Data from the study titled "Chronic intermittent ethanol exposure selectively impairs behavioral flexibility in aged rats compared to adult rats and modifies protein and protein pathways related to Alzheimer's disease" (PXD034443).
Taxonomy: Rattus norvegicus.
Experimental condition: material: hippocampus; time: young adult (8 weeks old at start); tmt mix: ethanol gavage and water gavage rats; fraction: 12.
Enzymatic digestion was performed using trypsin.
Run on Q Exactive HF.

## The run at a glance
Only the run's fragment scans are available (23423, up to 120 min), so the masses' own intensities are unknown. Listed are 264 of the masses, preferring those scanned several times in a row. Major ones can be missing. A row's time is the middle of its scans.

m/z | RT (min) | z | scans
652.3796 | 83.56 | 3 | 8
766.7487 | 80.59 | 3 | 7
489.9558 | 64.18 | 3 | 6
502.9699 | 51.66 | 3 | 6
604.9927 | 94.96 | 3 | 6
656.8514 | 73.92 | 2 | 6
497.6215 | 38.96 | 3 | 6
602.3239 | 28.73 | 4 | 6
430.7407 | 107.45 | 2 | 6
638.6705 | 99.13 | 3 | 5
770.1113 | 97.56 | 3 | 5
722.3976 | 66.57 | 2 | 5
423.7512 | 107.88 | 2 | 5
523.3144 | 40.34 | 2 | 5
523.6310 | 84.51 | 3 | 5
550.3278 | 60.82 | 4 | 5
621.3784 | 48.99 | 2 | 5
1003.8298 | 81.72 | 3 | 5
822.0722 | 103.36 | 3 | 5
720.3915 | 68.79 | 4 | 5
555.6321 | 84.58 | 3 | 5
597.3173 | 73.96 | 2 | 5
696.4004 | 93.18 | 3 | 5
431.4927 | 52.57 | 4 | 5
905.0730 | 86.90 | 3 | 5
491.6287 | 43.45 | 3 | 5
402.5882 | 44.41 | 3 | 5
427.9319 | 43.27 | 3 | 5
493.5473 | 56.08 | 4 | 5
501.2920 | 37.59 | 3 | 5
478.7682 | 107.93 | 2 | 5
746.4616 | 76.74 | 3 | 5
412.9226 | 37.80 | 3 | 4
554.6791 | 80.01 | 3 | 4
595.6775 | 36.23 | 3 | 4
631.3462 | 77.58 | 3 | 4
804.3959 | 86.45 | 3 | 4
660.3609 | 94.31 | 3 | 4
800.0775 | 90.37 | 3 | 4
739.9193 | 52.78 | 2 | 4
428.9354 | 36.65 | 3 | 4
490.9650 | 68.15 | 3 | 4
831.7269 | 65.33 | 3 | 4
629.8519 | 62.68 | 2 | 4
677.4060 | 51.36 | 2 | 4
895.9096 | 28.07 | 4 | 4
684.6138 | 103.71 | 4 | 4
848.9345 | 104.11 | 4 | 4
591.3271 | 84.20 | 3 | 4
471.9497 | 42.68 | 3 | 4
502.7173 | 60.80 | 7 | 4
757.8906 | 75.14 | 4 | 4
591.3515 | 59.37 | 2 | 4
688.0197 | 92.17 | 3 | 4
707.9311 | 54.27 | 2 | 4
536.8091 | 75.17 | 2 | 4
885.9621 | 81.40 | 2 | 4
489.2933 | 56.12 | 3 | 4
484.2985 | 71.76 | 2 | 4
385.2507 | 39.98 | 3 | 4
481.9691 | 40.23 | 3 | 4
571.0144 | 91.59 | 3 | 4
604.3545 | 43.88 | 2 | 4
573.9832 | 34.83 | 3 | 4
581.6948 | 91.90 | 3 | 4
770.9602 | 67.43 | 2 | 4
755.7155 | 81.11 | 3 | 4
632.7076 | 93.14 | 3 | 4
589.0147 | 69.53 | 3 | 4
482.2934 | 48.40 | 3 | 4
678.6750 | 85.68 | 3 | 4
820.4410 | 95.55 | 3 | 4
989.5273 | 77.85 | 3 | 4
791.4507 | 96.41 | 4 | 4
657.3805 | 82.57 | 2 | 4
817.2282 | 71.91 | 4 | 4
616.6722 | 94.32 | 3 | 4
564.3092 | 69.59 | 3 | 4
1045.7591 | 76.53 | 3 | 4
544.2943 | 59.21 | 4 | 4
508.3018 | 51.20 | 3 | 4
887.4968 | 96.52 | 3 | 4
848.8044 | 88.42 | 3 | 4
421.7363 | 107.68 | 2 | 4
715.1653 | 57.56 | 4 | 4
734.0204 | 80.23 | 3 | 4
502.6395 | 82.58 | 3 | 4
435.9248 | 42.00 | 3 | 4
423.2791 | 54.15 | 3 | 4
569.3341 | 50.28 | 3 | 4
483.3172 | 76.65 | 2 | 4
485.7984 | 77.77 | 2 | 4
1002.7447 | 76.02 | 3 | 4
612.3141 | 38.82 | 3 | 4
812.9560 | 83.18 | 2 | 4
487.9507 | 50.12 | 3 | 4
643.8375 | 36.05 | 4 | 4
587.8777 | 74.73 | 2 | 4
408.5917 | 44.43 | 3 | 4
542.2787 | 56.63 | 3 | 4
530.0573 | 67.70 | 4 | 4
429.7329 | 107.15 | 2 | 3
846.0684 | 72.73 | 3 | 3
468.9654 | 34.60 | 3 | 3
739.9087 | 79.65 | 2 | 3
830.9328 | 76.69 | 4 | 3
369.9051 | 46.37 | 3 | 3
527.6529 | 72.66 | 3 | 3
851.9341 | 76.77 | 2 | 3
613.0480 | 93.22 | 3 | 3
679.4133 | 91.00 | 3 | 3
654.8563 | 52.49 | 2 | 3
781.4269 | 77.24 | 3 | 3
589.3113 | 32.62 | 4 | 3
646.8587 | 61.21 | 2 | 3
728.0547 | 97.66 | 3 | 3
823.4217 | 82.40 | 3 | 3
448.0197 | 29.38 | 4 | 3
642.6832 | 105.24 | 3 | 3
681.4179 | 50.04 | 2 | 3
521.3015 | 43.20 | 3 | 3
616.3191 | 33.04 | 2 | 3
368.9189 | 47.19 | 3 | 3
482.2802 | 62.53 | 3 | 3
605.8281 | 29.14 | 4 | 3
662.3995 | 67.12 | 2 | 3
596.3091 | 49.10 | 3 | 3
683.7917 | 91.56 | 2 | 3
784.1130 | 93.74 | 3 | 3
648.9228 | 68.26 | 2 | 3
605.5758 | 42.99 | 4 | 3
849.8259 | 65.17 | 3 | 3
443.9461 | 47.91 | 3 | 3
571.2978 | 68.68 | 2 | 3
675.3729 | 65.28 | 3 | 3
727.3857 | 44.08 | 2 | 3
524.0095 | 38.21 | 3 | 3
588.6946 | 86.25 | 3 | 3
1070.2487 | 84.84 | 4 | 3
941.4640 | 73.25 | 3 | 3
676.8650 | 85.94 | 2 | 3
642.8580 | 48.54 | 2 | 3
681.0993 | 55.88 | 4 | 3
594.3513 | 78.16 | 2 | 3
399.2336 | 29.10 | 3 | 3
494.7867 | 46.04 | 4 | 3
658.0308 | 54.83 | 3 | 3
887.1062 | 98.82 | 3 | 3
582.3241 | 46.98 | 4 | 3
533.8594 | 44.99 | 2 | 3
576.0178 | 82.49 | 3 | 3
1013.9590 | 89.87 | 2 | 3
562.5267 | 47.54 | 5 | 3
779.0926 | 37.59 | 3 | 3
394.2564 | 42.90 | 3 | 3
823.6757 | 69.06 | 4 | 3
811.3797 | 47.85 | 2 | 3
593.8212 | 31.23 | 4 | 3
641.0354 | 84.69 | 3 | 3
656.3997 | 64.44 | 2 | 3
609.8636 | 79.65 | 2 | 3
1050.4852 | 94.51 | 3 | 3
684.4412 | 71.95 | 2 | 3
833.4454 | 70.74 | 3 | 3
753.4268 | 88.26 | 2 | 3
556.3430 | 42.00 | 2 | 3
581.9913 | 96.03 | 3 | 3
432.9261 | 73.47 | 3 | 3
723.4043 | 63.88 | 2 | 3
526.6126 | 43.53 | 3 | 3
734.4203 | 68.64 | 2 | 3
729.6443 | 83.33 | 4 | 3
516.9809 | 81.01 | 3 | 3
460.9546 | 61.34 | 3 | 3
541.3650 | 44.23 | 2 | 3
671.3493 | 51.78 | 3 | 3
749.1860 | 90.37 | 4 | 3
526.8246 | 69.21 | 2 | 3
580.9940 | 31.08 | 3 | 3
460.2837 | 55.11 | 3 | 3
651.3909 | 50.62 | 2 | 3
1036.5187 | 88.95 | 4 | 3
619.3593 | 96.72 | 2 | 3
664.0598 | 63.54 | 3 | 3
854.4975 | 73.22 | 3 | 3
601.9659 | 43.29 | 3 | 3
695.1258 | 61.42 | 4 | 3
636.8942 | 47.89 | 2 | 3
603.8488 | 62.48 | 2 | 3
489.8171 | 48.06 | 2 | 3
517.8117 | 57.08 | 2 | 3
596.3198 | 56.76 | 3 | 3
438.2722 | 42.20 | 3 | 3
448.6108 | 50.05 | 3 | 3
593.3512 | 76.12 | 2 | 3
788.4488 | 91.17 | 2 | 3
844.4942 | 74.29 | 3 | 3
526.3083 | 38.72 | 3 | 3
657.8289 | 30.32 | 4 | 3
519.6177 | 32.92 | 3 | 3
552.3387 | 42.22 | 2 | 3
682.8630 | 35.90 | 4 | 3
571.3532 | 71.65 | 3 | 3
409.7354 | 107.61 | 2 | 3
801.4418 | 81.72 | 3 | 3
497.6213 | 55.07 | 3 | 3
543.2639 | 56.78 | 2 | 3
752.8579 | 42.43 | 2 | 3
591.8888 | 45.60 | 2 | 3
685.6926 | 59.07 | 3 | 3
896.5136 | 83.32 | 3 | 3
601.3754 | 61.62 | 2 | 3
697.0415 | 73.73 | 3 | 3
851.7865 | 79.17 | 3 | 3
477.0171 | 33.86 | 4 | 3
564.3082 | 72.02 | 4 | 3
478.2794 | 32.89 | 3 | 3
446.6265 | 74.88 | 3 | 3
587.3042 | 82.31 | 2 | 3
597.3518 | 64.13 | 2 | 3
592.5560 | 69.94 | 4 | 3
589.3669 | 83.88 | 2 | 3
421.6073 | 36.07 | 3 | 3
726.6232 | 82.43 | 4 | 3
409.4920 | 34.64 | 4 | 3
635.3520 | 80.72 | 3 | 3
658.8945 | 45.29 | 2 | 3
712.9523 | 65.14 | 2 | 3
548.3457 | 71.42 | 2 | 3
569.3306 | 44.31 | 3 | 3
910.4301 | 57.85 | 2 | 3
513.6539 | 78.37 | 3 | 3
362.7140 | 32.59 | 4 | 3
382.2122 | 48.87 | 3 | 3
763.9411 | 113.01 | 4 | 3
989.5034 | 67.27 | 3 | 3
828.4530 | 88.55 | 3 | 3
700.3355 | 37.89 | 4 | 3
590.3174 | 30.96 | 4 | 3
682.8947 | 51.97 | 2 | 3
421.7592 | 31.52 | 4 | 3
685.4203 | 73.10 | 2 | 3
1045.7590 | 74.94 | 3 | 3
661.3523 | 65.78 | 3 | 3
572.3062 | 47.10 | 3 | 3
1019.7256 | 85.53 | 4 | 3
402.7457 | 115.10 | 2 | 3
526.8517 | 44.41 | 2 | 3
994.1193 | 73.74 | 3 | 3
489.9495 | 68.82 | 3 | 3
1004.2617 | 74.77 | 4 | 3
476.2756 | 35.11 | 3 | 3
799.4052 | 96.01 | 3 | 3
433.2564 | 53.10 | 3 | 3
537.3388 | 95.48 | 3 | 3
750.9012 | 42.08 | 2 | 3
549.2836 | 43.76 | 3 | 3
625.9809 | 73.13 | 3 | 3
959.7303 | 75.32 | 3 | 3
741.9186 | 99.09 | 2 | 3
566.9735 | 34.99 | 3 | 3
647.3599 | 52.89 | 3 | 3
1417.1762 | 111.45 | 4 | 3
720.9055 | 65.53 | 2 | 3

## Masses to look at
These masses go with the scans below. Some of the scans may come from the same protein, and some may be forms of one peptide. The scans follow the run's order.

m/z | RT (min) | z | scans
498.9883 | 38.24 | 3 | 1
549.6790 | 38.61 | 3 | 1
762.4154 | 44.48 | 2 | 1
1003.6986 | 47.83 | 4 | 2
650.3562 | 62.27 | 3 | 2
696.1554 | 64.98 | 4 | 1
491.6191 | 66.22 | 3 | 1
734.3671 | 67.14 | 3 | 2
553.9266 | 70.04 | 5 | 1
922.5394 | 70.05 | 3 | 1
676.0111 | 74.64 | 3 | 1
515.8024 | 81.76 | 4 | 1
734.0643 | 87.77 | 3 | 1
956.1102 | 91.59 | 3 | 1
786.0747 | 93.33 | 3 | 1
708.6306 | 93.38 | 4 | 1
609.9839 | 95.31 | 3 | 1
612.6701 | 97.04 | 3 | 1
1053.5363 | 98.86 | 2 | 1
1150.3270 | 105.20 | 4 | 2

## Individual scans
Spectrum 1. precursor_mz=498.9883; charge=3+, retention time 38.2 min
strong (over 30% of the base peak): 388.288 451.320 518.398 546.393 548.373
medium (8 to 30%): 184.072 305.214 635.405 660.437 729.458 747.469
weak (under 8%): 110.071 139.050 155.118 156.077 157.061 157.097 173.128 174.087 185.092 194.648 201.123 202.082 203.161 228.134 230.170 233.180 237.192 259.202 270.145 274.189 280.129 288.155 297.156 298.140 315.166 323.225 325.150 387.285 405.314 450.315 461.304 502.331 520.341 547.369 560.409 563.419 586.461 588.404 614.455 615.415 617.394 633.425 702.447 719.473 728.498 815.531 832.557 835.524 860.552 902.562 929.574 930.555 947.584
Putative IDs:
1. K(+304.21)INSLSPK(+304.21) (0.90)
Source protein: Leucine-rich glioma-inactivated protein 1 (Lgi1, Q8K4Y5)
Interpreted peaks: 157.097 -> int. SP-CO, 173.128 -> int. SL-CO, 174.087 -> int. NS-CO, 184.072 -> int. NS-H2O, 185.092 -> int. SP, 201.123 -> int. SL, 202.082 -> int. NS, 228.134 -> int. IN, 270.145 -> int. SLS-H2O, 288.155 -> int. SLS, 297.156 -> int. INS-H2O, 305.214 -> cleaved tag, 315.166 -> int. INS, 405.314 -> a1, 451.320 -> y1, 518.398 -> a2, 546.393 -> b2, 548.373 -> y2, 617.394 -> y3-H2O, 635.405 -> y3, 660.437 -> b3, 719.473 -> a4, 729.458 -> b4-H2O, 747.469 -> b4, 832.557 -> a5, 835.524 -> y5, 860.552 -> b5, 929.574 -> b6-H2O, 930.555 -> b6-NH3, 947.584 -> b6

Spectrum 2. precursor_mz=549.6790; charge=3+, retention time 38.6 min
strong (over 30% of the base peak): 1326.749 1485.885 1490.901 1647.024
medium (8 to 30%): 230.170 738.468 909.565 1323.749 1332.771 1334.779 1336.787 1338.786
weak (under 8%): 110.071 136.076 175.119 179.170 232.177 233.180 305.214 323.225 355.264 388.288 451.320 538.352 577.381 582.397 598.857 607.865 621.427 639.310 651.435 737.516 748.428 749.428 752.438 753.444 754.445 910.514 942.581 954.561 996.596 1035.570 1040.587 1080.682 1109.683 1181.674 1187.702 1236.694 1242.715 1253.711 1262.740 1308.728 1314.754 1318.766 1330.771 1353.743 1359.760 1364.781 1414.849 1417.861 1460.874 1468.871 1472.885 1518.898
Putative IDs:
1. (+304.21)-K(+304.21)GDSLSK(+304.21) (0.90)
Source protein: La-related protein 7 (Larp7, Q5XI01)
Interpreted peaks: 305.214 -> cleaved tag, 451.320 -> y1, 538.352 -> y2, 598.857 -> b6 2+, 651.435 -> y3, 737.516 -> b1, 738.468 -> y4, 909.565 -> b3, 910.514 -> y6, 996.596 -> b4, 1109.683 -> b5, 1647.024 -> parent

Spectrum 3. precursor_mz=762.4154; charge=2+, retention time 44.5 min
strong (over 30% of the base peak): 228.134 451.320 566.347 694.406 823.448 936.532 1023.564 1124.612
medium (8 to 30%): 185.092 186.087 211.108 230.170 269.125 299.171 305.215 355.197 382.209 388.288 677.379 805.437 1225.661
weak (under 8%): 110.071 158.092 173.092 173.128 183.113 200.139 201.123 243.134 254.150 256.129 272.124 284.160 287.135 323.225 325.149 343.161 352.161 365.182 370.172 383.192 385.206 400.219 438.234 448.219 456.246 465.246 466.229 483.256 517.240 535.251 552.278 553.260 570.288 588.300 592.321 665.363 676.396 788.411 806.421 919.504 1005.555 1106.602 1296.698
Putative IDs:
1. LNATTSLEQDK(+304.21) (0.99)
Source protein: Wolframin ER transmembrane glycoprotein (Wfs1, E9PT53)
Interpreted peaks: 158.092 -> int. NA-CO, 173.092 -> int. AT, 173.128 -> int. SL-CO, 183.113 -> int. SL-H2O, 186.087 -> int. NA, 200.139 -> a2, 201.123 -> int. SL, 211.108 -> b2-NH3, 228.134 -> b2, 243.134 -> int. LE, 269.125 -> int. NAT-H2O, 287.135 -> int. NAT, 299.171 -> b3, 305.215 -> cleaved tag, 382.209 -> b4-H2O, 383.192 -> b4-NH3, 400.219 -> b4, 451.320 -> y1, 483.256 -> b5-H2O, 566.347 -> y2, 570.288 -> b6-H2O, 588.300 -> b6, 676.396 -> y3-H2O, 677.379 -> y3-NH3, 694.406 -> y3, 805.437 -> y4-H2O, 806.421 -> y4-NH3, 823.448 -> y4, 919.504 -> y5-NH3, 936.532 -> y5, 1005.555 -> y6-H2O, 1023.564 -> y6, 1106.602 -> y7-H2O, 1124.612 -> y7, 1225.661 -> y8, 1296.698 -> y9

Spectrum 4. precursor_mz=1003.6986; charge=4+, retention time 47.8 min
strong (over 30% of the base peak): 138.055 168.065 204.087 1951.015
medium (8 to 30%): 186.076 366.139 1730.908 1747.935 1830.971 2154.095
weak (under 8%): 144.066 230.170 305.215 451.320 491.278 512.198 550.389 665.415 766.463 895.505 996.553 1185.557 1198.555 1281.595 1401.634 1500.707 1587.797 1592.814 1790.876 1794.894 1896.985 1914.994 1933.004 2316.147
Putative IDs:
1. (+304.21)-GENFTETDVK(+304.21) carrying about 2264 Da of N-glycan of unsettled composition (0.90)
Source protein: Major prion protein (Prnp, P13852)
Interpreted peaks: 138.055 -> oxonium HexNAc fragment, 144.066 -> oxonium HexNAc fragment, 168.065 -> oxonium HexNAc-2H2O, 186.076 -> oxonium HexNAc-H2O, 204.087 -> oxonium HexNAc, 305.215 -> cleaved tag, 366.139 -> oxonium HexHexNAc, 451.320 -> y1, 491.278 -> b2, 512.198 -> oxonium HexHexNAcFuc, 550.389 -> y2, 665.415 -> y3, 766.463 -> y4, 895.505 -> y5, 996.553 -> y6, 1198.555 -> b8, 1747.935 -> Y0, 1951.015 -> Y1, 2154.095 -> Y2, 2316.147 -> Y3

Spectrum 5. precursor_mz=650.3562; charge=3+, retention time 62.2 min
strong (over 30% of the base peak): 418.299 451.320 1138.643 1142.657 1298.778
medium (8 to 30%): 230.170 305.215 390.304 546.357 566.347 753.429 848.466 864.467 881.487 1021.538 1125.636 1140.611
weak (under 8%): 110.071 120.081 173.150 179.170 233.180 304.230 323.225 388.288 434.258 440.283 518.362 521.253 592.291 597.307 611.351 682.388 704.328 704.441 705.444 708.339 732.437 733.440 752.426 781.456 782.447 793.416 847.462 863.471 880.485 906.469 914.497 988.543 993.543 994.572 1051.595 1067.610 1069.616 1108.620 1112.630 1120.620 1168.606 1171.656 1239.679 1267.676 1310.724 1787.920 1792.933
Putative IDs:
1. (+304.21)-RDSFPNFVAC(+57.02)K(+304.21) (0.90)
Source protein: NADH dehydrogenase [ubiquinone] 1 beta subcomplex subunit 7 (Ndufb7, D3ZLT1)
Interpreted peaks: 120.081 -> imm(F), 305.215 -> cleaved tag, 451.320 -> y1, 611.351 -> y2, 682.388 -> y3, 781.456 -> y4, 793.416 -> b4-NH3, 993.543 -> a6, 1021.538 -> b6, 1140.611 -> a7, 1168.606 -> b7, 1239.679 -> a8, 1267.676 -> b8

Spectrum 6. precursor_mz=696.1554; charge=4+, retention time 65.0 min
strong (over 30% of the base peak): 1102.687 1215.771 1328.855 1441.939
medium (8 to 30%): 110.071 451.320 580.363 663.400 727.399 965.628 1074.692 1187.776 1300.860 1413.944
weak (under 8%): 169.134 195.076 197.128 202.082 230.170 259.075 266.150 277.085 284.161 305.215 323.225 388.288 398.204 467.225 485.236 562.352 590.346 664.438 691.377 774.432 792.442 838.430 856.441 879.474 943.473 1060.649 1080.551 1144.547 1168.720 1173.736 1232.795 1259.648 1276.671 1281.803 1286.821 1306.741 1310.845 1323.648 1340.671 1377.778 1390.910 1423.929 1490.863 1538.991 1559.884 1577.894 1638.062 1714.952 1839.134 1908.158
Putative IDs:
1. (+304.21)-LK(+304.21)DHLLIPVSNSEM(+15.99)EK(+304.21) (0.99)
Source protein: N(G),N(G)-dimethylarginine dimethylaminohydrolase 1 (Ddah1, O08557)
Interpreted peaks: 110.071 -> imm(H), 169.134 -> int. PV-CO, 197.128 -> int. PV, 202.082 -> int. SN, 259.075 -> int. EM(+15.99)-H2O, 266.150 -> int. PVS-H2O, 277.085 -> int. EM(+15.99), 284.161 -> int. PVS, 305.215 -> cleaved tag, 398.204 -> int. PVSN, 451.320 -> y1, 485.236 -> int. PVSNS, 562.352 -> y2-H2O, 580.363 -> y2, 663.400 -> y3-CH4SO, 727.399 -> y3, 792.442 -> y4-CH4SO, 838.430 -> y4-H2O, 856.441 -> y4, 879.474 -> y5-CH4SO, 943.473 -> y5, 965.628 -> b3, 1074.692 -> a4, 1080.551 -> y7-CH4SO, 1102.687 -> b4, 1144.547 -> y7, 1187.776 -> a5, 1215.771 -> b5, 1276.671 -> y9-CH4SO, 1300.860 -> a6, 1310.845 -> b6-H2O, 1323.648 -> y9-NH3, 1328.855 -> b6, 1340.671 -> y9, 1413.944 -> a7, 1423.929 -> b7-H2O, 1441.939 -> b7, 1538.991 -> b8, 1638.062 -> b9, 1839.134 -> b11, 1908.158 -> b12-H2O

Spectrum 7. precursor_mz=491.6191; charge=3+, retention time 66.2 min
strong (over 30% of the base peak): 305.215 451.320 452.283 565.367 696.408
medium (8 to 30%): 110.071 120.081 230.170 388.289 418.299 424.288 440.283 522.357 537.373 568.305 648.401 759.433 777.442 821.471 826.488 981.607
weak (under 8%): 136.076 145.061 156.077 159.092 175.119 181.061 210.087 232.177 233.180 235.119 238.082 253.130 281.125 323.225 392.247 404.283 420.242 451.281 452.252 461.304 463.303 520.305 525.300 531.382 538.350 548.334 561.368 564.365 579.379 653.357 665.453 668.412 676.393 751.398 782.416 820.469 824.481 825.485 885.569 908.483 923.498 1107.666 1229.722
Putative IDs:
1. (+304.21)-FIMES(-18.01)GAK(+304.21) (0.80)
2. (+304.21)-FIME(-18.01)SGAK(+304.21) (0.10)
Localization is not certain.
Source protein: Small ribosomal subunit protein uS3 (Rps3, P62909)
Interpreted peaks for the first candidate: 120.081 -> imm(F), 305.215 -> cleaved tag, 424.288 -> a1, 451.320 -> y1, 452.283 -> b1, 522.357 -> y2, 537.373 -> a2, 561.368 -> y3-H2O, 565.367 -> b2, 579.379 -> y3, 648.401 -> y4, 668.412 -> a3, 696.408 -> b3, 759.433 -> y5-H2O, 777.442 -> y5, 908.483 -> y6

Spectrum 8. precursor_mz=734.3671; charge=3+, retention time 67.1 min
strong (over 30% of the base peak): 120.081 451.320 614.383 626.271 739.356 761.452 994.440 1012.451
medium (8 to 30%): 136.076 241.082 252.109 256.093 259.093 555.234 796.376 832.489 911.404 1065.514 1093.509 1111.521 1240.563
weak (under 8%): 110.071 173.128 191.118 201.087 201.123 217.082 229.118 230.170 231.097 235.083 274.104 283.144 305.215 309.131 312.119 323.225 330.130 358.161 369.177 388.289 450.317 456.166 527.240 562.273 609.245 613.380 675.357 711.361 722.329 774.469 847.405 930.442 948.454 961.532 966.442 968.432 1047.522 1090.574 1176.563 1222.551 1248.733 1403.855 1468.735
Putative IDs:
1. NHGM(+15.99)VALGDTVEEAFYK(+304.21) (0.99)
Source protein: Beta-adducin (Add2, Q05764)
Interpreted peaks: 110.071 -> imm(H), 120.081 -> imm(F), 136.076 -> imm(Y), 173.128 -> int. TV-CO, 201.087 -> int. EA, 201.123 -> int. TV, 217.082 -> int. DT, 229.118 -> int. VE, 231.097 -> int. EE-CO, 235.083 -> b2-NH3, 241.082 -> int. EE-H2O, 252.109 -> b2, 256.093 -> int. GDT-H2O, 259.093 -> int. EE, 274.104 -> int. GDT, 305.215 -> cleaved tag, 309.131 -> b3, 312.119 -> int. EEA-H2O, 330.130 -> int. EEA, 358.161 -> int. VEE, 451.320 -> y1, 456.166 -> b4, 527.240 -> a5, 555.234 -> b5, 562.273 -> b6-CH4SO, 609.245 -> b6-NH3, 614.383 -> y2, 626.271 -> b6, 675.357 -> b7-CH4SO, 711.361 -> a7, 722.329 -> b7-NH3, 739.356 -> b7, 761.452 -> y3, 796.376 -> b8, 832.489 -> y4, 847.405 -> b9-CH4SO, 911.404 -> b9, 948.454 -> b10-CH4SO, 961.532 -> y5, 994.440 -> b10-H2O, 1012.451 -> b10, 1047.522 -> b11-CH4SO, 1090.574 -> y6, 1093.509 -> b11-H2O, 1111.521 -> b11, 1176.563 -> b12-CH4SO, 1222.551 -> b12-H2O, 1240.563 -> b12

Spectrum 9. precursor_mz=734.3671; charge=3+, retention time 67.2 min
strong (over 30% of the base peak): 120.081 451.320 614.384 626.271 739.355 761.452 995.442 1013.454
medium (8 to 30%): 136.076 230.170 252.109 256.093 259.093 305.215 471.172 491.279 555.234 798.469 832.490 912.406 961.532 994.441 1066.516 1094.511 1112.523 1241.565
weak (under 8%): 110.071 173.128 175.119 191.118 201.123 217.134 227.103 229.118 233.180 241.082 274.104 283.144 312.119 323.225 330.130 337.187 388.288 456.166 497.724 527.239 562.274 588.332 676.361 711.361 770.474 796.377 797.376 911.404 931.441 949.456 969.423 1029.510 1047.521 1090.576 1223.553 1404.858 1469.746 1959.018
Same precursor as scan 8 and at about the same time. The peaks in common include scan 8's b8, b9, y1, y2, y3, y4, y5 and y6.
Putative IDs:
1. NHGM(+15.99)VALGDTVEEAFYK(+304.21) (0.99)
Source protein: Beta-adducin (Add2, Q05764)
Interpreted peaks: 110.071 -> imm(H), 120.081 -> imm(F), 136.076 -> imm(Y), 173.128 -> int. TV-CO, 201.123 -> int. TV, 229.118 -> int. VE, 241.082 -> int. EE-H2O, 252.109 -> b2, 256.093 -> int. GDT-H2O, 259.093 -> int. EE, 274.104 -> int. GDT, 305.215 -> cleaved tag, 312.119 -> int. EEA-H2O, 330.130 -> int. EEA, 451.320 -> y1, 456.166 -> b4, 497.724 -> b10-H2O 2+, 527.239 -> a5, 555.234 -> b5, 562.274 -> b6-CH4SO, 614.384 -> y2, 626.271 -> b6, 711.361 -> a7, 739.355 -> b7, 761.452 -> y3, 796.377 -> b8, 832.490 -> y4, 911.404 -> b9, 961.532 -> y5, 994.441 -> b10-H2O, 1047.521 -> b11-CH4SO, 1090.576 -> y6

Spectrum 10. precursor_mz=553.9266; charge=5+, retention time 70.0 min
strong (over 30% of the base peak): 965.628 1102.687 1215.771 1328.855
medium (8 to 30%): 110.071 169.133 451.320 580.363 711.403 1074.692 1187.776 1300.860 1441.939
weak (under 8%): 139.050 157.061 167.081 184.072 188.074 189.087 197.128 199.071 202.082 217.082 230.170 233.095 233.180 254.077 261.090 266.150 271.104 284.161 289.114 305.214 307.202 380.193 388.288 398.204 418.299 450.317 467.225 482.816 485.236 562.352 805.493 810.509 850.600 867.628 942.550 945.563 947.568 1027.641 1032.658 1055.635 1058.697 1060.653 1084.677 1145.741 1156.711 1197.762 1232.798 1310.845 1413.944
Against scan 6, the neutral mass is about 16.00 Da lighter. Recurring here: that scan's b3, b4, b5, b6, b7, y1 and y2. Shifted by that mass: that scan's y3 to 711.403.
Putative IDs:
1. (+304.21)-LK(+304.21)DHLLIPVSNSEMEK(+304.21) (0.99)
Source protein: N(G),N(G)-dimethylarginine dimethylaminohydrolase 1 (Ddah1, O08557)
Interpreted peaks: 110.071 -> imm(H), 169.133 -> int. PV-CO, 184.072 -> int. SN-H2O, 189.087 -> int. SE-CO, 197.128 -> int. PV, 199.071 -> int. SE-H2O, 202.082 -> int. SN, 217.082 -> int. SE, 233.095 -> int. EM-CO, 261.090 -> int. EM, 266.150 -> int. PVS-H2O, 271.104 -> int. SNS-H2O, 284.161 -> int. PVS, 289.114 -> int. SNS, 305.214 -> cleaved tag, 398.204 -> int. PVSN, 418.299 -> b1, 451.320 -> y1, 485.236 -> int. PVSNS, 562.352 -> y2-H2O, 580.363 -> y2, 711.403 -> y3, 850.600 -> b2, 965.628 -> b3, 1074.692 -> a4, 1084.677 -> b4-H2O, 1102.687 -> b4, 1187.776 -> a5, 1197.762 -> b5-H2O, 1215.771 -> b5, 1300.860 -> a6, 1310.845 -> b6-H2O, 1328.855 -> b6, 1413.944 -> a7, 1441.939 -> b7

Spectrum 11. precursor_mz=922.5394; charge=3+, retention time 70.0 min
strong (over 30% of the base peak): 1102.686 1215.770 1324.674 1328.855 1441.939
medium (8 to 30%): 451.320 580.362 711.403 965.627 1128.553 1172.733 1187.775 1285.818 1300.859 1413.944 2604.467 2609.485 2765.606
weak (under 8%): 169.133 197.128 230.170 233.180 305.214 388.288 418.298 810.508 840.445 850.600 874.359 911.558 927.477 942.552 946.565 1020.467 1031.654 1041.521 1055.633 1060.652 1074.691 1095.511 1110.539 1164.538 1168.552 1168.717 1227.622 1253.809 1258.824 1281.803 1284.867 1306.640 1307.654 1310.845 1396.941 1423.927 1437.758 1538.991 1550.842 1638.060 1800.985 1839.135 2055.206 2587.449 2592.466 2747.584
The same neutral mass as scan 10, in a different charge state and at about the same time. Recurring here: that scan's b3, b4, b5, b6, b7, y1, y2 and y3.
Putative IDs:
1. (+304.21)-LK(+304.21)DHLLIPVSNSEMEK(+304.21) (0.99)
Source protein: N(G),N(G)-dimethylarginine dimethylaminohydrolase 1 (Ddah1, O08557)
Interpreted peaks: 169.133 -> int. PV-CO, 197.128 -> int. PV, 305.214 -> cleaved tag, 418.298 -> b1, 451.320 -> y1, 580.362 -> y2, 711.403 -> y3, 840.445 -> y4, 850.600 -> b2, 911.558 -> b11-NH3 2+, 927.477 -> y5, 965.627 -> b3, 1041.521 -> y6, 1074.691 -> a4, 1102.686 -> b4, 1110.539 -> y7-H2O, 1128.553 -> y7, 1187.775 -> a5, 1215.770 -> b5, 1227.622 -> y8, 1300.859 -> a6, 1307.654 -> y9-NH3, 1310.845 -> b6-H2O, 1324.674 -> y9, 1328.855 -> b6, 1413.944 -> a7, 1423.927 -> b7-H2O, 1437.758 -> y10, 1441.939 -> b7, 1538.991 -> b8, 1550.842 -> y11, 1638.060 -> b9, 1800.985 -> y13, 1839.135 -> b11, 2055.206 -> b13, 2765.606 -> parent

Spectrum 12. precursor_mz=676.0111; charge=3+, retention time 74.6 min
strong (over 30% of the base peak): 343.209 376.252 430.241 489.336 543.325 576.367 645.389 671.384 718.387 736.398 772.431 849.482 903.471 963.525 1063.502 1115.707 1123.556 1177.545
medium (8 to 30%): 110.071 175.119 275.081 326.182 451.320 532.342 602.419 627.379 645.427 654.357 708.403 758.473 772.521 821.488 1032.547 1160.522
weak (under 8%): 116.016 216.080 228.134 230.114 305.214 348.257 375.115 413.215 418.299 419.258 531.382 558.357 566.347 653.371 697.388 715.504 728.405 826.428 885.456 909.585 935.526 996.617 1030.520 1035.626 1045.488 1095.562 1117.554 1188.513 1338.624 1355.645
Putative IDs:
1. (+304.21)-AISC(+57.02)LNC(+57.02)MTQLSPAR (0.99)
Source protein: Wolframin ER transmembrane glycoprotein (Wfs1, E9PT53)
Interpreted peaks: 175.119 -> y1, 228.134 -> int. LN, 230.114 -> int. TQ, 275.081 -> int. NC(+57.02), 305.214 -> cleaved tag, 326.182 -> y3-NH3, 343.209 -> y3, 348.257 -> a1, 376.252 -> b1, 413.215 -> y4-NH3, 430.241 -> y4, 489.336 -> b2, 543.325 -> y5, 558.357 -> b3-H2O, 576.367 -> b3, 653.371 -> y6-H2O, 654.357 -> y6-NH3, 671.384 -> y6, 708.403 -> a4, 718.387 -> b4-H2O, 736.398 -> b4, 772.431 -> y7, 821.488 -> a5, 849.482 -> b5, 885.456 -> y8-H2O, 903.471 -> y8, 935.526 -> a6, 963.525 -> b6, 1045.488 -> y9-H2O, 1063.502 -> y9, 1095.562 -> a7, 1123.556 -> b7, 1160.522 -> y10-NH3, 1177.545 -> y10, 1338.624 -> b9-NH3, 1355.645 -> b9

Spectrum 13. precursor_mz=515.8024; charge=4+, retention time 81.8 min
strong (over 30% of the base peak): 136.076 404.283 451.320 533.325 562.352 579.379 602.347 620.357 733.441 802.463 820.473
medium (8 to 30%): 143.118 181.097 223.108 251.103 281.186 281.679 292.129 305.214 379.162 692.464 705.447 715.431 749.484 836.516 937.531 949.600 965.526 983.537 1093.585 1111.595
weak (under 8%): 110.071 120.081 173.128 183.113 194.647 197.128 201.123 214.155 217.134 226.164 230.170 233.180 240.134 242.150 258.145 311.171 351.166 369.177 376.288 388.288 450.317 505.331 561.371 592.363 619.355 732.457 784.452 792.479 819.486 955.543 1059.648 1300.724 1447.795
Putative IDs:
1. (+304.21)-VESLSYQLSGLQK(+304.21) (0.99)
Source protein: Lamin B2 (Lmnb2, D3ZLC1)
Interpreted peaks: 136.076 -> imm(Y), 173.128 -> int. SL-CO, 183.113 -> int. SL-H2O, 201.123 -> int. SL, 214.155 -> int. QL-CO, 223.108 -> int. SY-CO, 226.164 -> y1 2+, 240.134 -> int. LSG-H2O, 242.150 -> int. QL, 251.103 -> int. SY, 258.145 -> int. LSG, 281.679 -> y2-NH3 2+, 292.129 -> int. YQ, 305.214 -> cleaved tag, 376.288 -> a1, 379.162 -> int. SYQ, 404.283 -> b1, 451.320 -> y1, 505.331 -> a2, 533.325 -> b2, 561.371 -> y2-H2O, 562.352 -> y2-NH3, 579.379 -> y2, 592.363 -> a3, 602.347 -> b3-H2O, 620.357 -> b3, 692.464 -> y3, 705.447 -> a4, 715.431 -> b4-H2O, 732.457 -> y4-NH3, 733.441 -> b4, 749.484 -> y4, 792.479 -> a5, 802.463 -> b5-H2O, 819.486 -> y5-NH3, 820.473 -> b5, 836.516 -> y5, 949.600 -> y6, 955.543 -> a6, 965.526 -> b6-H2O, 983.537 -> b6, 1059.648 -> y7-H2O, 1093.585 -> b7-H2O, 1111.595 -> b7

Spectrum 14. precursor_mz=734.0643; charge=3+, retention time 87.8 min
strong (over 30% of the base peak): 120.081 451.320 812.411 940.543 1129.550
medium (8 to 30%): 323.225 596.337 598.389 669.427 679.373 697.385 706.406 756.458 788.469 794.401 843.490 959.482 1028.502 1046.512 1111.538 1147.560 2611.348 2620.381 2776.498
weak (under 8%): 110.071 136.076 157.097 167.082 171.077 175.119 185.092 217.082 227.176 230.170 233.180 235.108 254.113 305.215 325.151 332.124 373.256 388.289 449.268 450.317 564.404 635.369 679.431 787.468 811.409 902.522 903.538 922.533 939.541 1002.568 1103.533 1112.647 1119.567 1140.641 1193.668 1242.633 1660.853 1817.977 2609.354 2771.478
Putative IDs:
1. (+304.21)-GSFTDFSTIPSSAFK(+304.21) (0.99)
Source protein: LHFPL tetraspan subfamily member 4 protein (Lhfpl4, Q7TSY2)
Interpreted peaks: 120.081 -> imm(F), 157.097 -> int. PS-CO, 167.082 -> int. PS-H2O, 185.092 -> int. PS, 217.082 -> int. TD, 235.108 -> int. SF, 305.215 -> cleaved tag, 449.268 -> b2, 451.320 -> y1, 596.337 -> b3, 598.389 -> y2, 669.427 -> y3, 679.373 -> b4-H2O, 697.385 -> b4, 756.458 -> y4, 794.401 -> b5-H2O, 812.411 -> b5, 843.490 -> y5, 922.533 -> y6-H2O, 940.543 -> y6, 959.482 -> b6, 1028.502 -> b7-H2O, 1046.512 -> b7, 1119.567 -> a8, 1129.550 -> b8-H2O, 1147.560 -> b8, 1242.633 -> b9-H2O

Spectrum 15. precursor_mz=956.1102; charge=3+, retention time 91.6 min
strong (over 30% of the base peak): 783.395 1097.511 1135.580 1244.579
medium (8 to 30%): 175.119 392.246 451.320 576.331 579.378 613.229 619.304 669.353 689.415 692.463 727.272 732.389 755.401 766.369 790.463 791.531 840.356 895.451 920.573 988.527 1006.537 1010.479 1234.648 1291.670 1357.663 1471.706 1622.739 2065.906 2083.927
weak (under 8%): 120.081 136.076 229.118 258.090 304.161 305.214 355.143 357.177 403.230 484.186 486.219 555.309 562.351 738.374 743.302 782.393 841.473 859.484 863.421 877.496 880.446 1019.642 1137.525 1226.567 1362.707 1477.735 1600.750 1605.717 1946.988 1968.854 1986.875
Putative IDs:
1. (+304.21)-SYNNPPC(+57.02)EENLFSDYISEVER (0.99)
Source protein: Glutamate receptor ionotropic, NMDA 2B (Grin2b, Q00960)
Interpreted peaks: 120.081 -> imm(F), 136.076 -> imm(Y), 175.119 -> y1, 229.118 -> int. EV, 258.090 -> int. PC(+57.02), 304.161 -> y2, 305.214 -> cleaved tag, 355.143 -> int. PPC(+57.02), 357.177 -> int. ENL, 392.246 -> b1, 403.230 -> y3, 484.186 -> int. PPC(+57.02)E, 486.219 -> int. EENL, 555.309 -> b2, 613.229 -> int. PPC(+57.02)EE, 619.304 -> y5, 669.353 -> b3, 727.272 -> int. PPC(+57.02)EEN, 732.389 -> y6, 743.302 -> int. PC(+57.02)EENL, 755.401 -> a4, 766.369 -> b4-NH3, 783.395 -> b4, 863.421 -> b5-NH3, 880.446 -> b5, 895.451 -> y7, 1010.479 -> y8, 1097.511 -> y9, 1137.525 -> b7, 1226.567 -> y10-H2O, 1244.579 -> y10, 1357.663 -> y11, 1471.706 -> y12, 1600.750 -> y13, 1605.717 -> b11-NH3, 1622.739 -> b11, 1968.854 -> y16-H2O, 1986.875 -> y16, 2065.906 -> y17-H2O, 2083.927 -> y17

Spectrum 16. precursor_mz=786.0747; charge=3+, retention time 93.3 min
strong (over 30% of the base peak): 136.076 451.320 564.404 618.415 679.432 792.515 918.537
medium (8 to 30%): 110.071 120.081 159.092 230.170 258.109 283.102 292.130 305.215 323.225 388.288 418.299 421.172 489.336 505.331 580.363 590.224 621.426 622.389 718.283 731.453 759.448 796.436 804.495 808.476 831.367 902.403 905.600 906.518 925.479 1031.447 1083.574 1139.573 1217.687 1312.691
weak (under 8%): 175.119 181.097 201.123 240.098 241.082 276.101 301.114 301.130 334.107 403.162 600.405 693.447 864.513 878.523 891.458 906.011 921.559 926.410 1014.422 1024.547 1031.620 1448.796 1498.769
Putative IDs:
1. DAM(+15.99)QQQLAEYQELLDIK(+304.21) (0.99)
Source protein: Lamin B2 (Lmnb2, D3ZLC1)
Interpreted peaks: 136.076 -> imm(Y), 305.215 -> cleaved tag, 334.107 -> b3, 403.162 -> int. EYQ-H2O, 421.172 -> int. EYQ, 451.320 -> y1, 564.404 -> y2, 590.224 -> b5, 679.432 -> y3, 718.283 -> b6, 792.515 -> y4, 831.367 -> b7, 902.403 -> b8, 905.600 -> y5, 1014.422 -> b9-NH3, 1031.447 -> b9

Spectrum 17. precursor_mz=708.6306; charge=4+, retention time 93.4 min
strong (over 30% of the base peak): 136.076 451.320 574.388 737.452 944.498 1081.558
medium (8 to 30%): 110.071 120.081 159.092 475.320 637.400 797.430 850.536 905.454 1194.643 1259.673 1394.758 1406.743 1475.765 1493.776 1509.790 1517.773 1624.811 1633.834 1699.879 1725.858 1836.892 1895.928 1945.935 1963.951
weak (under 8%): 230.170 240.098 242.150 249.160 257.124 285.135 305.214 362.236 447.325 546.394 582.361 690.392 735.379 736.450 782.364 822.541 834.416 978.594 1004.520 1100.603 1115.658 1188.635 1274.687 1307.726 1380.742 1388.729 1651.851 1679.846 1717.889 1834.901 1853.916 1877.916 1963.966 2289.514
Putative IDs:
1. (+304.21)-GLVYIQQTDDSLIHFC(+57.02)WK(+304.21) (0.99)
Source protein: Proteasomal ubiquitin receptor ADRM1 (Adrm1, Q9JMB5)
Interpreted peaks: 110.071 -> imm(H), 120.081 -> imm(F), 136.076 -> imm(Y), 159.092 -> imm(W), 242.150 -> int. IQ, 257.124 -> int. QQ, 285.135 -> int. HF, 305.214 -> cleaved tag, 362.236 -> b1, 447.325 -> a2, 451.320 -> y1, 475.320 -> b2, 546.394 -> a3, 574.388 -> b3, 637.400 -> y2, 737.452 -> b4, 797.430 -> y3, 822.541 -> a5, 850.536 -> b5, 944.498 -> y4, 978.594 -> b6, 1081.558 -> y5, 1194.643 -> y6, 1307.726 -> y7, 1394.758 -> y8, 1509.790 -> y9, 1624.811 -> y10, 1725.858 -> y11, 1836.892 -> y12-NH3, 1853.916 -> y12, 1963.966 -> y13-H2O

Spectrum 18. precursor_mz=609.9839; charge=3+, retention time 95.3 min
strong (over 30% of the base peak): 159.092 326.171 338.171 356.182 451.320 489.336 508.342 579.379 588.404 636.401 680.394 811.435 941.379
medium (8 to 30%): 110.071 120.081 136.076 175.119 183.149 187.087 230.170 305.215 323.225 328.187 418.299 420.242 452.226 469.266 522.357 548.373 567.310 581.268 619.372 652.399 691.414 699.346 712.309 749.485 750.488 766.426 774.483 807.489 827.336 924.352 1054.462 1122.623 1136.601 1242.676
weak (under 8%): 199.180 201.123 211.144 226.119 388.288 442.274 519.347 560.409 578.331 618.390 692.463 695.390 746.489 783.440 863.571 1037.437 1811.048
Putative IDs:
1. (+304.21)-LAVWLNDMENYR (0.99)
Source protein: Anoctamin (Ano8, A0A8I6GCQ3)
Interpreted peaks: 136.076 -> imm(Y), 159.092 -> imm(W), 175.119 -> y1, 305.215 -> cleaved tag, 418.299 -> b1, 452.226 -> y3, 489.336 -> b2, 560.409 -> a3, 581.268 -> y4, 588.404 -> b3, 712.309 -> y5, 746.489 -> a4, 774.483 -> b4, 827.336 -> y6, 924.352 -> y7-NH3, 941.379 -> y7, 1037.437 -> y8-NH3, 1054.462 -> y8

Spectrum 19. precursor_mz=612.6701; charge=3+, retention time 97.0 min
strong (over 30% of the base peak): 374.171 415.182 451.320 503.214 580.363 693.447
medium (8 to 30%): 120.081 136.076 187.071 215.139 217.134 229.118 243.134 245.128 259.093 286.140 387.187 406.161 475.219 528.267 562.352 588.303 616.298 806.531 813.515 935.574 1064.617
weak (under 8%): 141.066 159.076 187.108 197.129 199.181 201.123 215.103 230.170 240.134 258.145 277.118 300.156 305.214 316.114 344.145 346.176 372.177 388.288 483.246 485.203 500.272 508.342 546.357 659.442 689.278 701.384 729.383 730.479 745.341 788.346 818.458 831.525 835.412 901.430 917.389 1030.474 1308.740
Putative IDs:
1. ADVEIPFEEILEK(+304.21) (0.99)
Source protein: Wolframin ER transmembrane glycoprotein (Wfs1, E9PT53)
Interpreted peaks: 120.081 -> imm(F), 159.076 -> a2, 187.071 -> b2, 187.108 -> int. DV-CO, 201.123 -> int. VE-CO, 215.103 -> int. DV, 215.139 -> int. EI-CO, 217.134 -> int. PF-CO, 229.118 -> int. VE, 243.134 -> int. EI, 245.128 -> int. PF, 258.145 -> a3, 259.093 -> int. EE, 277.118 -> int. FE, 286.140 -> b3, 305.214 -> cleaved tag, 344.145 -> int. DVE, 372.177 -> int. EEI, 374.171 -> int. PFE, 387.187 -> a4, 406.161 -> int. FEE, 415.182 -> b4, 451.320 -> y1, 500.272 -> a5, 503.214 -> int. PFEE, 528.267 -> b5, 562.352 -> y2-H2O, 580.363 -> y2, 616.298 -> int. PFEEI, 693.447 -> y3, 729.383 -> int. PFEEIL, 806.531 -> y4, 901.430 -> b8, 935.574 -> y5, 1030.474 -> b9, 1064.617 -> y6, 1308.740 -> y8

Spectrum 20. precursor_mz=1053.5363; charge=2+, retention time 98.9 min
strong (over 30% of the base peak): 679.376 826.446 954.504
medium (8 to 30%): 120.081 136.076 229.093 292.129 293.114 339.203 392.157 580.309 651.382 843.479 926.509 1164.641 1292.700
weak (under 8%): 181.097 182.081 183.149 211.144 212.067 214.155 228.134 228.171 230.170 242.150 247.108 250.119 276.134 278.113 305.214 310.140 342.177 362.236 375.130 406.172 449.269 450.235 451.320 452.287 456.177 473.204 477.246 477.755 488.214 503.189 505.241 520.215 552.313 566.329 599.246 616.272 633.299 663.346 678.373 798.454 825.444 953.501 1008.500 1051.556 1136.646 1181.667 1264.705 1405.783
Putative IDs:
1. (+304.21)-GSMVFQPLQINNYQY (0.99)
Source protein: Leucine-rich glioma-inactivated protein 1 (Lgi1, Q8K4Y5)
Interpreted peaks: 120.081 -> imm(F), 136.076 -> imm(Y), 182.081 -> y1, 183.149 -> int. PL-CO, 211.144 -> int. PL, 214.155 -> int. LQ-CO, 228.134 -> int. IN, 229.093 -> int. NN, 242.150 -> int. LQ, 250.119 -> int. NY-CO, 276.134 -> int. FQ, 278.113 -> int. NY, 292.129 -> y2-H2O, 293.114 -> y2-NH3, 305.214 -> cleaved tag, 310.140 -> y2, 339.203 -> int. QPL, 342.177 -> int. INN, 362.236 -> b1, 392.157 -> int. NNY, 406.172 -> int. NYQ, 449.269 -> b2, 452.287 -> int. PLQI, 456.177 -> y3-NH3, 473.204 -> y3, 505.241 -> int. INNY, 520.215 -> int. NNYQ, 552.313 -> a3, 566.329 -> int. PLQIN, 580.309 -> b3, 651.382 -> a4, 679.376 -> b4, 798.454 -> a5, 826.446 -> b5, 926.509 -> a6, 954.504 -> b6, 1051.556 -> b7, 1136.646 -> a8, 1164.641 -> b8, 1264.705 -> a9, 1292.700 -> b9, 1405.783 -> b10

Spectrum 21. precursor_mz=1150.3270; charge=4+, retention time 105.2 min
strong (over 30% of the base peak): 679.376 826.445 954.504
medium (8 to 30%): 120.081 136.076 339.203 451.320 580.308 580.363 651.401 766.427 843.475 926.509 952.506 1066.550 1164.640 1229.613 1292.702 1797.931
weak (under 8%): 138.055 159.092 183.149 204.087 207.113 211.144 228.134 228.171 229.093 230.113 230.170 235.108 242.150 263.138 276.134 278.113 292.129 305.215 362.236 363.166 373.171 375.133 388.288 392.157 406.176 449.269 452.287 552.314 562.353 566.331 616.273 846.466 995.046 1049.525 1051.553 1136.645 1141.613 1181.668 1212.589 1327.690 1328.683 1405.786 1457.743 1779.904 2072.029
Relative to scan 20, this peptide measures about 2492.22 Da heavier. Shared peaks include scan 20's b3, b4, b5, b6, b7, b8, b9 and b10.
Putative IDs:
1. (+304.21)-GSMVFQPLQINNYQYAILGSDYSFTQVYNWDAEK(+304.21) (0.99)
Source protein: Leucine-rich glioma-inactivated protein 1 (Lgi1, Q8K4Y5)
Interpreted peaks: 120.081 -> imm(F), 136.076 -> imm(Y), 159.092 -> imm(W), 183.149 -> int. PL-CO, 207.113 -> int. YA-CO, 211.144 -> int. PL, 228.134 -> int. IN, 229.093 -> int. NN, 230.113 -> int. TQ, 235.108 -> int. YA, 242.150 -> int. LQ, 263.138 -> int. VY, 276.134 -> int. FQ, 278.113 -> int. NY, 292.129 -> int. YQ, 305.215 -> cleaved tag, 339.203 -> int. QPL, 362.236 -> b1, 363.166 -> int. QYA, 373.171 -> int. LGSD, 392.157 -> int. NNY, 449.269 -> b2, 451.320 -> y1, 452.287 -> int. PLQI, 552.314 -> a3, 562.353 -> y2-H2O, 566.331 -> int. PLQIN, 580.308 -> b3, 580.363 -> y2, 651.401 -> y3, 679.376 -> b4, 766.427 -> y4, 826.445 -> b5, 926.509 -> a6, 952.506 -> y5, 954.504 -> b6, 1049.525 -> y6-NH3, 1051.553 -> b7, 1066.550 -> y6, 1136.645 -> a8, 1164.640 -> b8, 1212.589 -> y7-NH3, 1229.613 -> y7, 1292.702 -> b9, 1328.683 -> y8, 1405.786 -> b10, 1779.904 -> b13-NH3

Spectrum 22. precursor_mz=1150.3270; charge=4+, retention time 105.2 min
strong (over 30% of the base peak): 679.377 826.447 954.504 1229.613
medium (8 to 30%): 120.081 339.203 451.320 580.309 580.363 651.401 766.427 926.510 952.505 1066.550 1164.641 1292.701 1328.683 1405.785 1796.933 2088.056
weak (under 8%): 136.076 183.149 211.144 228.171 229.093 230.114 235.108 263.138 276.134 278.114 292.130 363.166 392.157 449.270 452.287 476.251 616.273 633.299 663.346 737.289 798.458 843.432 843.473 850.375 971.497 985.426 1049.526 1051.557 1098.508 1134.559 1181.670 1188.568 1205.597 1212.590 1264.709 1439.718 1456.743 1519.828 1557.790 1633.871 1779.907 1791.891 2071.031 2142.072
Same precursor as scan 21 and at about the same time. Recurring here: scan 21's y1, y2, y3, y4, y5, y6, y7 and y8.
Putative IDs:
1. (+304.21)-GSMVFQPLQINNYQYAILGSDYSFTQVYNWDAEK(+304.21) (0.99)
Source protein: Leucine-rich glioma-inactivated protein 1 (Lgi1, Q8K4Y5)
Interpreted peaks: 120.081 -> imm(F), 136.076 -> imm(Y), 183.149 -> int. PL-CO, 211.144 -> int. PL, 229.093 -> int. NN, 230.114 -> int. TQ, 235.108 -> int. YA, 263.138 -> int. VY, 276.134 -> int. FQ, 278.114 -> int. NY, 292.130 -> int. YQ, 339.203 -> int. QPL, 363.166 -> int. QYA, 392.157 -> int. NNY, 449.270 -> b2, 451.320 -> y1, 452.287 -> int. PLQI, 476.251 -> int. QYAI, 580.309 -> b3, 580.363 -> y2, 651.401 -> y3, 679.377 -> b4, 766.427 -> y4, 826.447 -> b5, 926.510 -> a6, 952.505 -> y5, 954.504 -> b6, 1049.526 -> y6-NH3, 1051.557 -> b7, 1066.550 -> y6, 1098.508 -> y16-H2O 2+, 1164.641 -> b8, 1212.590 -> y7-NH3, 1229.613 -> y7, 1264.709 -> a9, 1292.701 -> b9, 1328.683 -> y8, 1405.785 -> b10, 1439.718 -> y9-NH3, 1456.743 -> y9, 1519.828 -> b11, 1557.790 -> y10, 1633.871 -> b12, 1779.907 -> b13-NH3, 1791.891 -> y12, 1796.933 -> b13, 2071.031 -> b15-NH3, 2088.056 -> b15, 2142.072 -> b16-NH3

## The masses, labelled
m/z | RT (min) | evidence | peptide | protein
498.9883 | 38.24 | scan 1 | K(+304.21)INSLSPK(+304.21) | Lgi1
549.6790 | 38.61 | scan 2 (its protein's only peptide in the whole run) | (+304.21)-K(+304.21)GDSLSK(+304.21) | Larp7 (rests on one peptide)
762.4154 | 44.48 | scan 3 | LNATTSLEQDK(+304.21) | Wfs1
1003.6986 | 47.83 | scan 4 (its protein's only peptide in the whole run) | (+304.21)-GENFTETDVK(+304.21) carrying about 2264 Da of N-glycan of unsettled composition | Prnp (rests on one peptide)
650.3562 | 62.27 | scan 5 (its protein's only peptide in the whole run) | (+304.21)-RDSFPNFVAC(+57.02)K(+304.21) | Ndufb7 (rests on one peptide)
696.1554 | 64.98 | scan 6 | (+304.21)-LK(+304.21)DHLLIPVSNSEM(+15.99)EK(+304.21) | Ddah1
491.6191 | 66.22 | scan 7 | (+304.21)-FIMES(-18.01)GAK(+304.21) (site uncertain) | Rps3
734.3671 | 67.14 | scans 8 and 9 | NHGM(+15.99)VALGDTVEEAFYK(+304.21) | Add2
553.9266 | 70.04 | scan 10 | (+304.21)-LK(+304.21)DHLLIPVSNSEMEK(+304.21) | Ddah1
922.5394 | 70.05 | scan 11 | (+304.21)-LK(+304.21)DHLLIPVSNSEMEK(+304.21) | Ddah1
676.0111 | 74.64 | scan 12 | (+304.21)-AISC(+57.02)LNC(+57.02)MTQLSPAR | Wfs1
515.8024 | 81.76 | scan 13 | (+304.21)-VESLSYQLSGLQK(+304.21) | Lmnb2
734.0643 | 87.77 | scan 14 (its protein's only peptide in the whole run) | (+304.21)-GSFTDFSTIPSSAFK(+304.21) | Lhfpl4 (rests on one peptide)
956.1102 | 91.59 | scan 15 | (+304.21)-SYNNPPC(+57.02)EENLFSDYISEVER | Grin2b
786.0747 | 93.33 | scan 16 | DAM(+15.99)QQQLAEYQELLDIK(+304.21) | Lmnb2
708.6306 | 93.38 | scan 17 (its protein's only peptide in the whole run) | (+304.21)-GLVYIQQTDDSLIHFC(+57.02)WK(+304.21) | Adrm1 (rests on one peptide)
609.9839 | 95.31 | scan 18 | (+304.21)-LAVWLNDMENYR | Ano8
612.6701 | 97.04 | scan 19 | ADVEIPFEEILEK(+304.21) | Wfs1
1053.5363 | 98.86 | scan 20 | (+304.21)-GSMVFQPLQINNYQY | Lgi1
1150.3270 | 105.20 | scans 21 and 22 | (+304.21)-GSMVFQPLQINNYQYAILGSDYSFTQVYNWDAEK(+304.21) | Lgi1

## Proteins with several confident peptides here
- Scans 1, 20, 21 and 22: 3 peptides of Leucine-rich glioma-inactivated protein 1 (Lgi1, Q8K4Y5). These scans cover residues 210-217 and 475-508 of its 557 residues.
- Scans 3, 12 and 19: 3 peptides of Wolframin ER transmembrane glycoprotein (Wfs1, E9PT53). These scans cover residues 80-90, 136-148 and 897-911 of its 943 residues.
- Scans 13 and 16: 2 peptides of Lamin B2 (Lmnb2, D3ZLC1). These scans cover residues 310-322 and 361-377 of its 640 residues.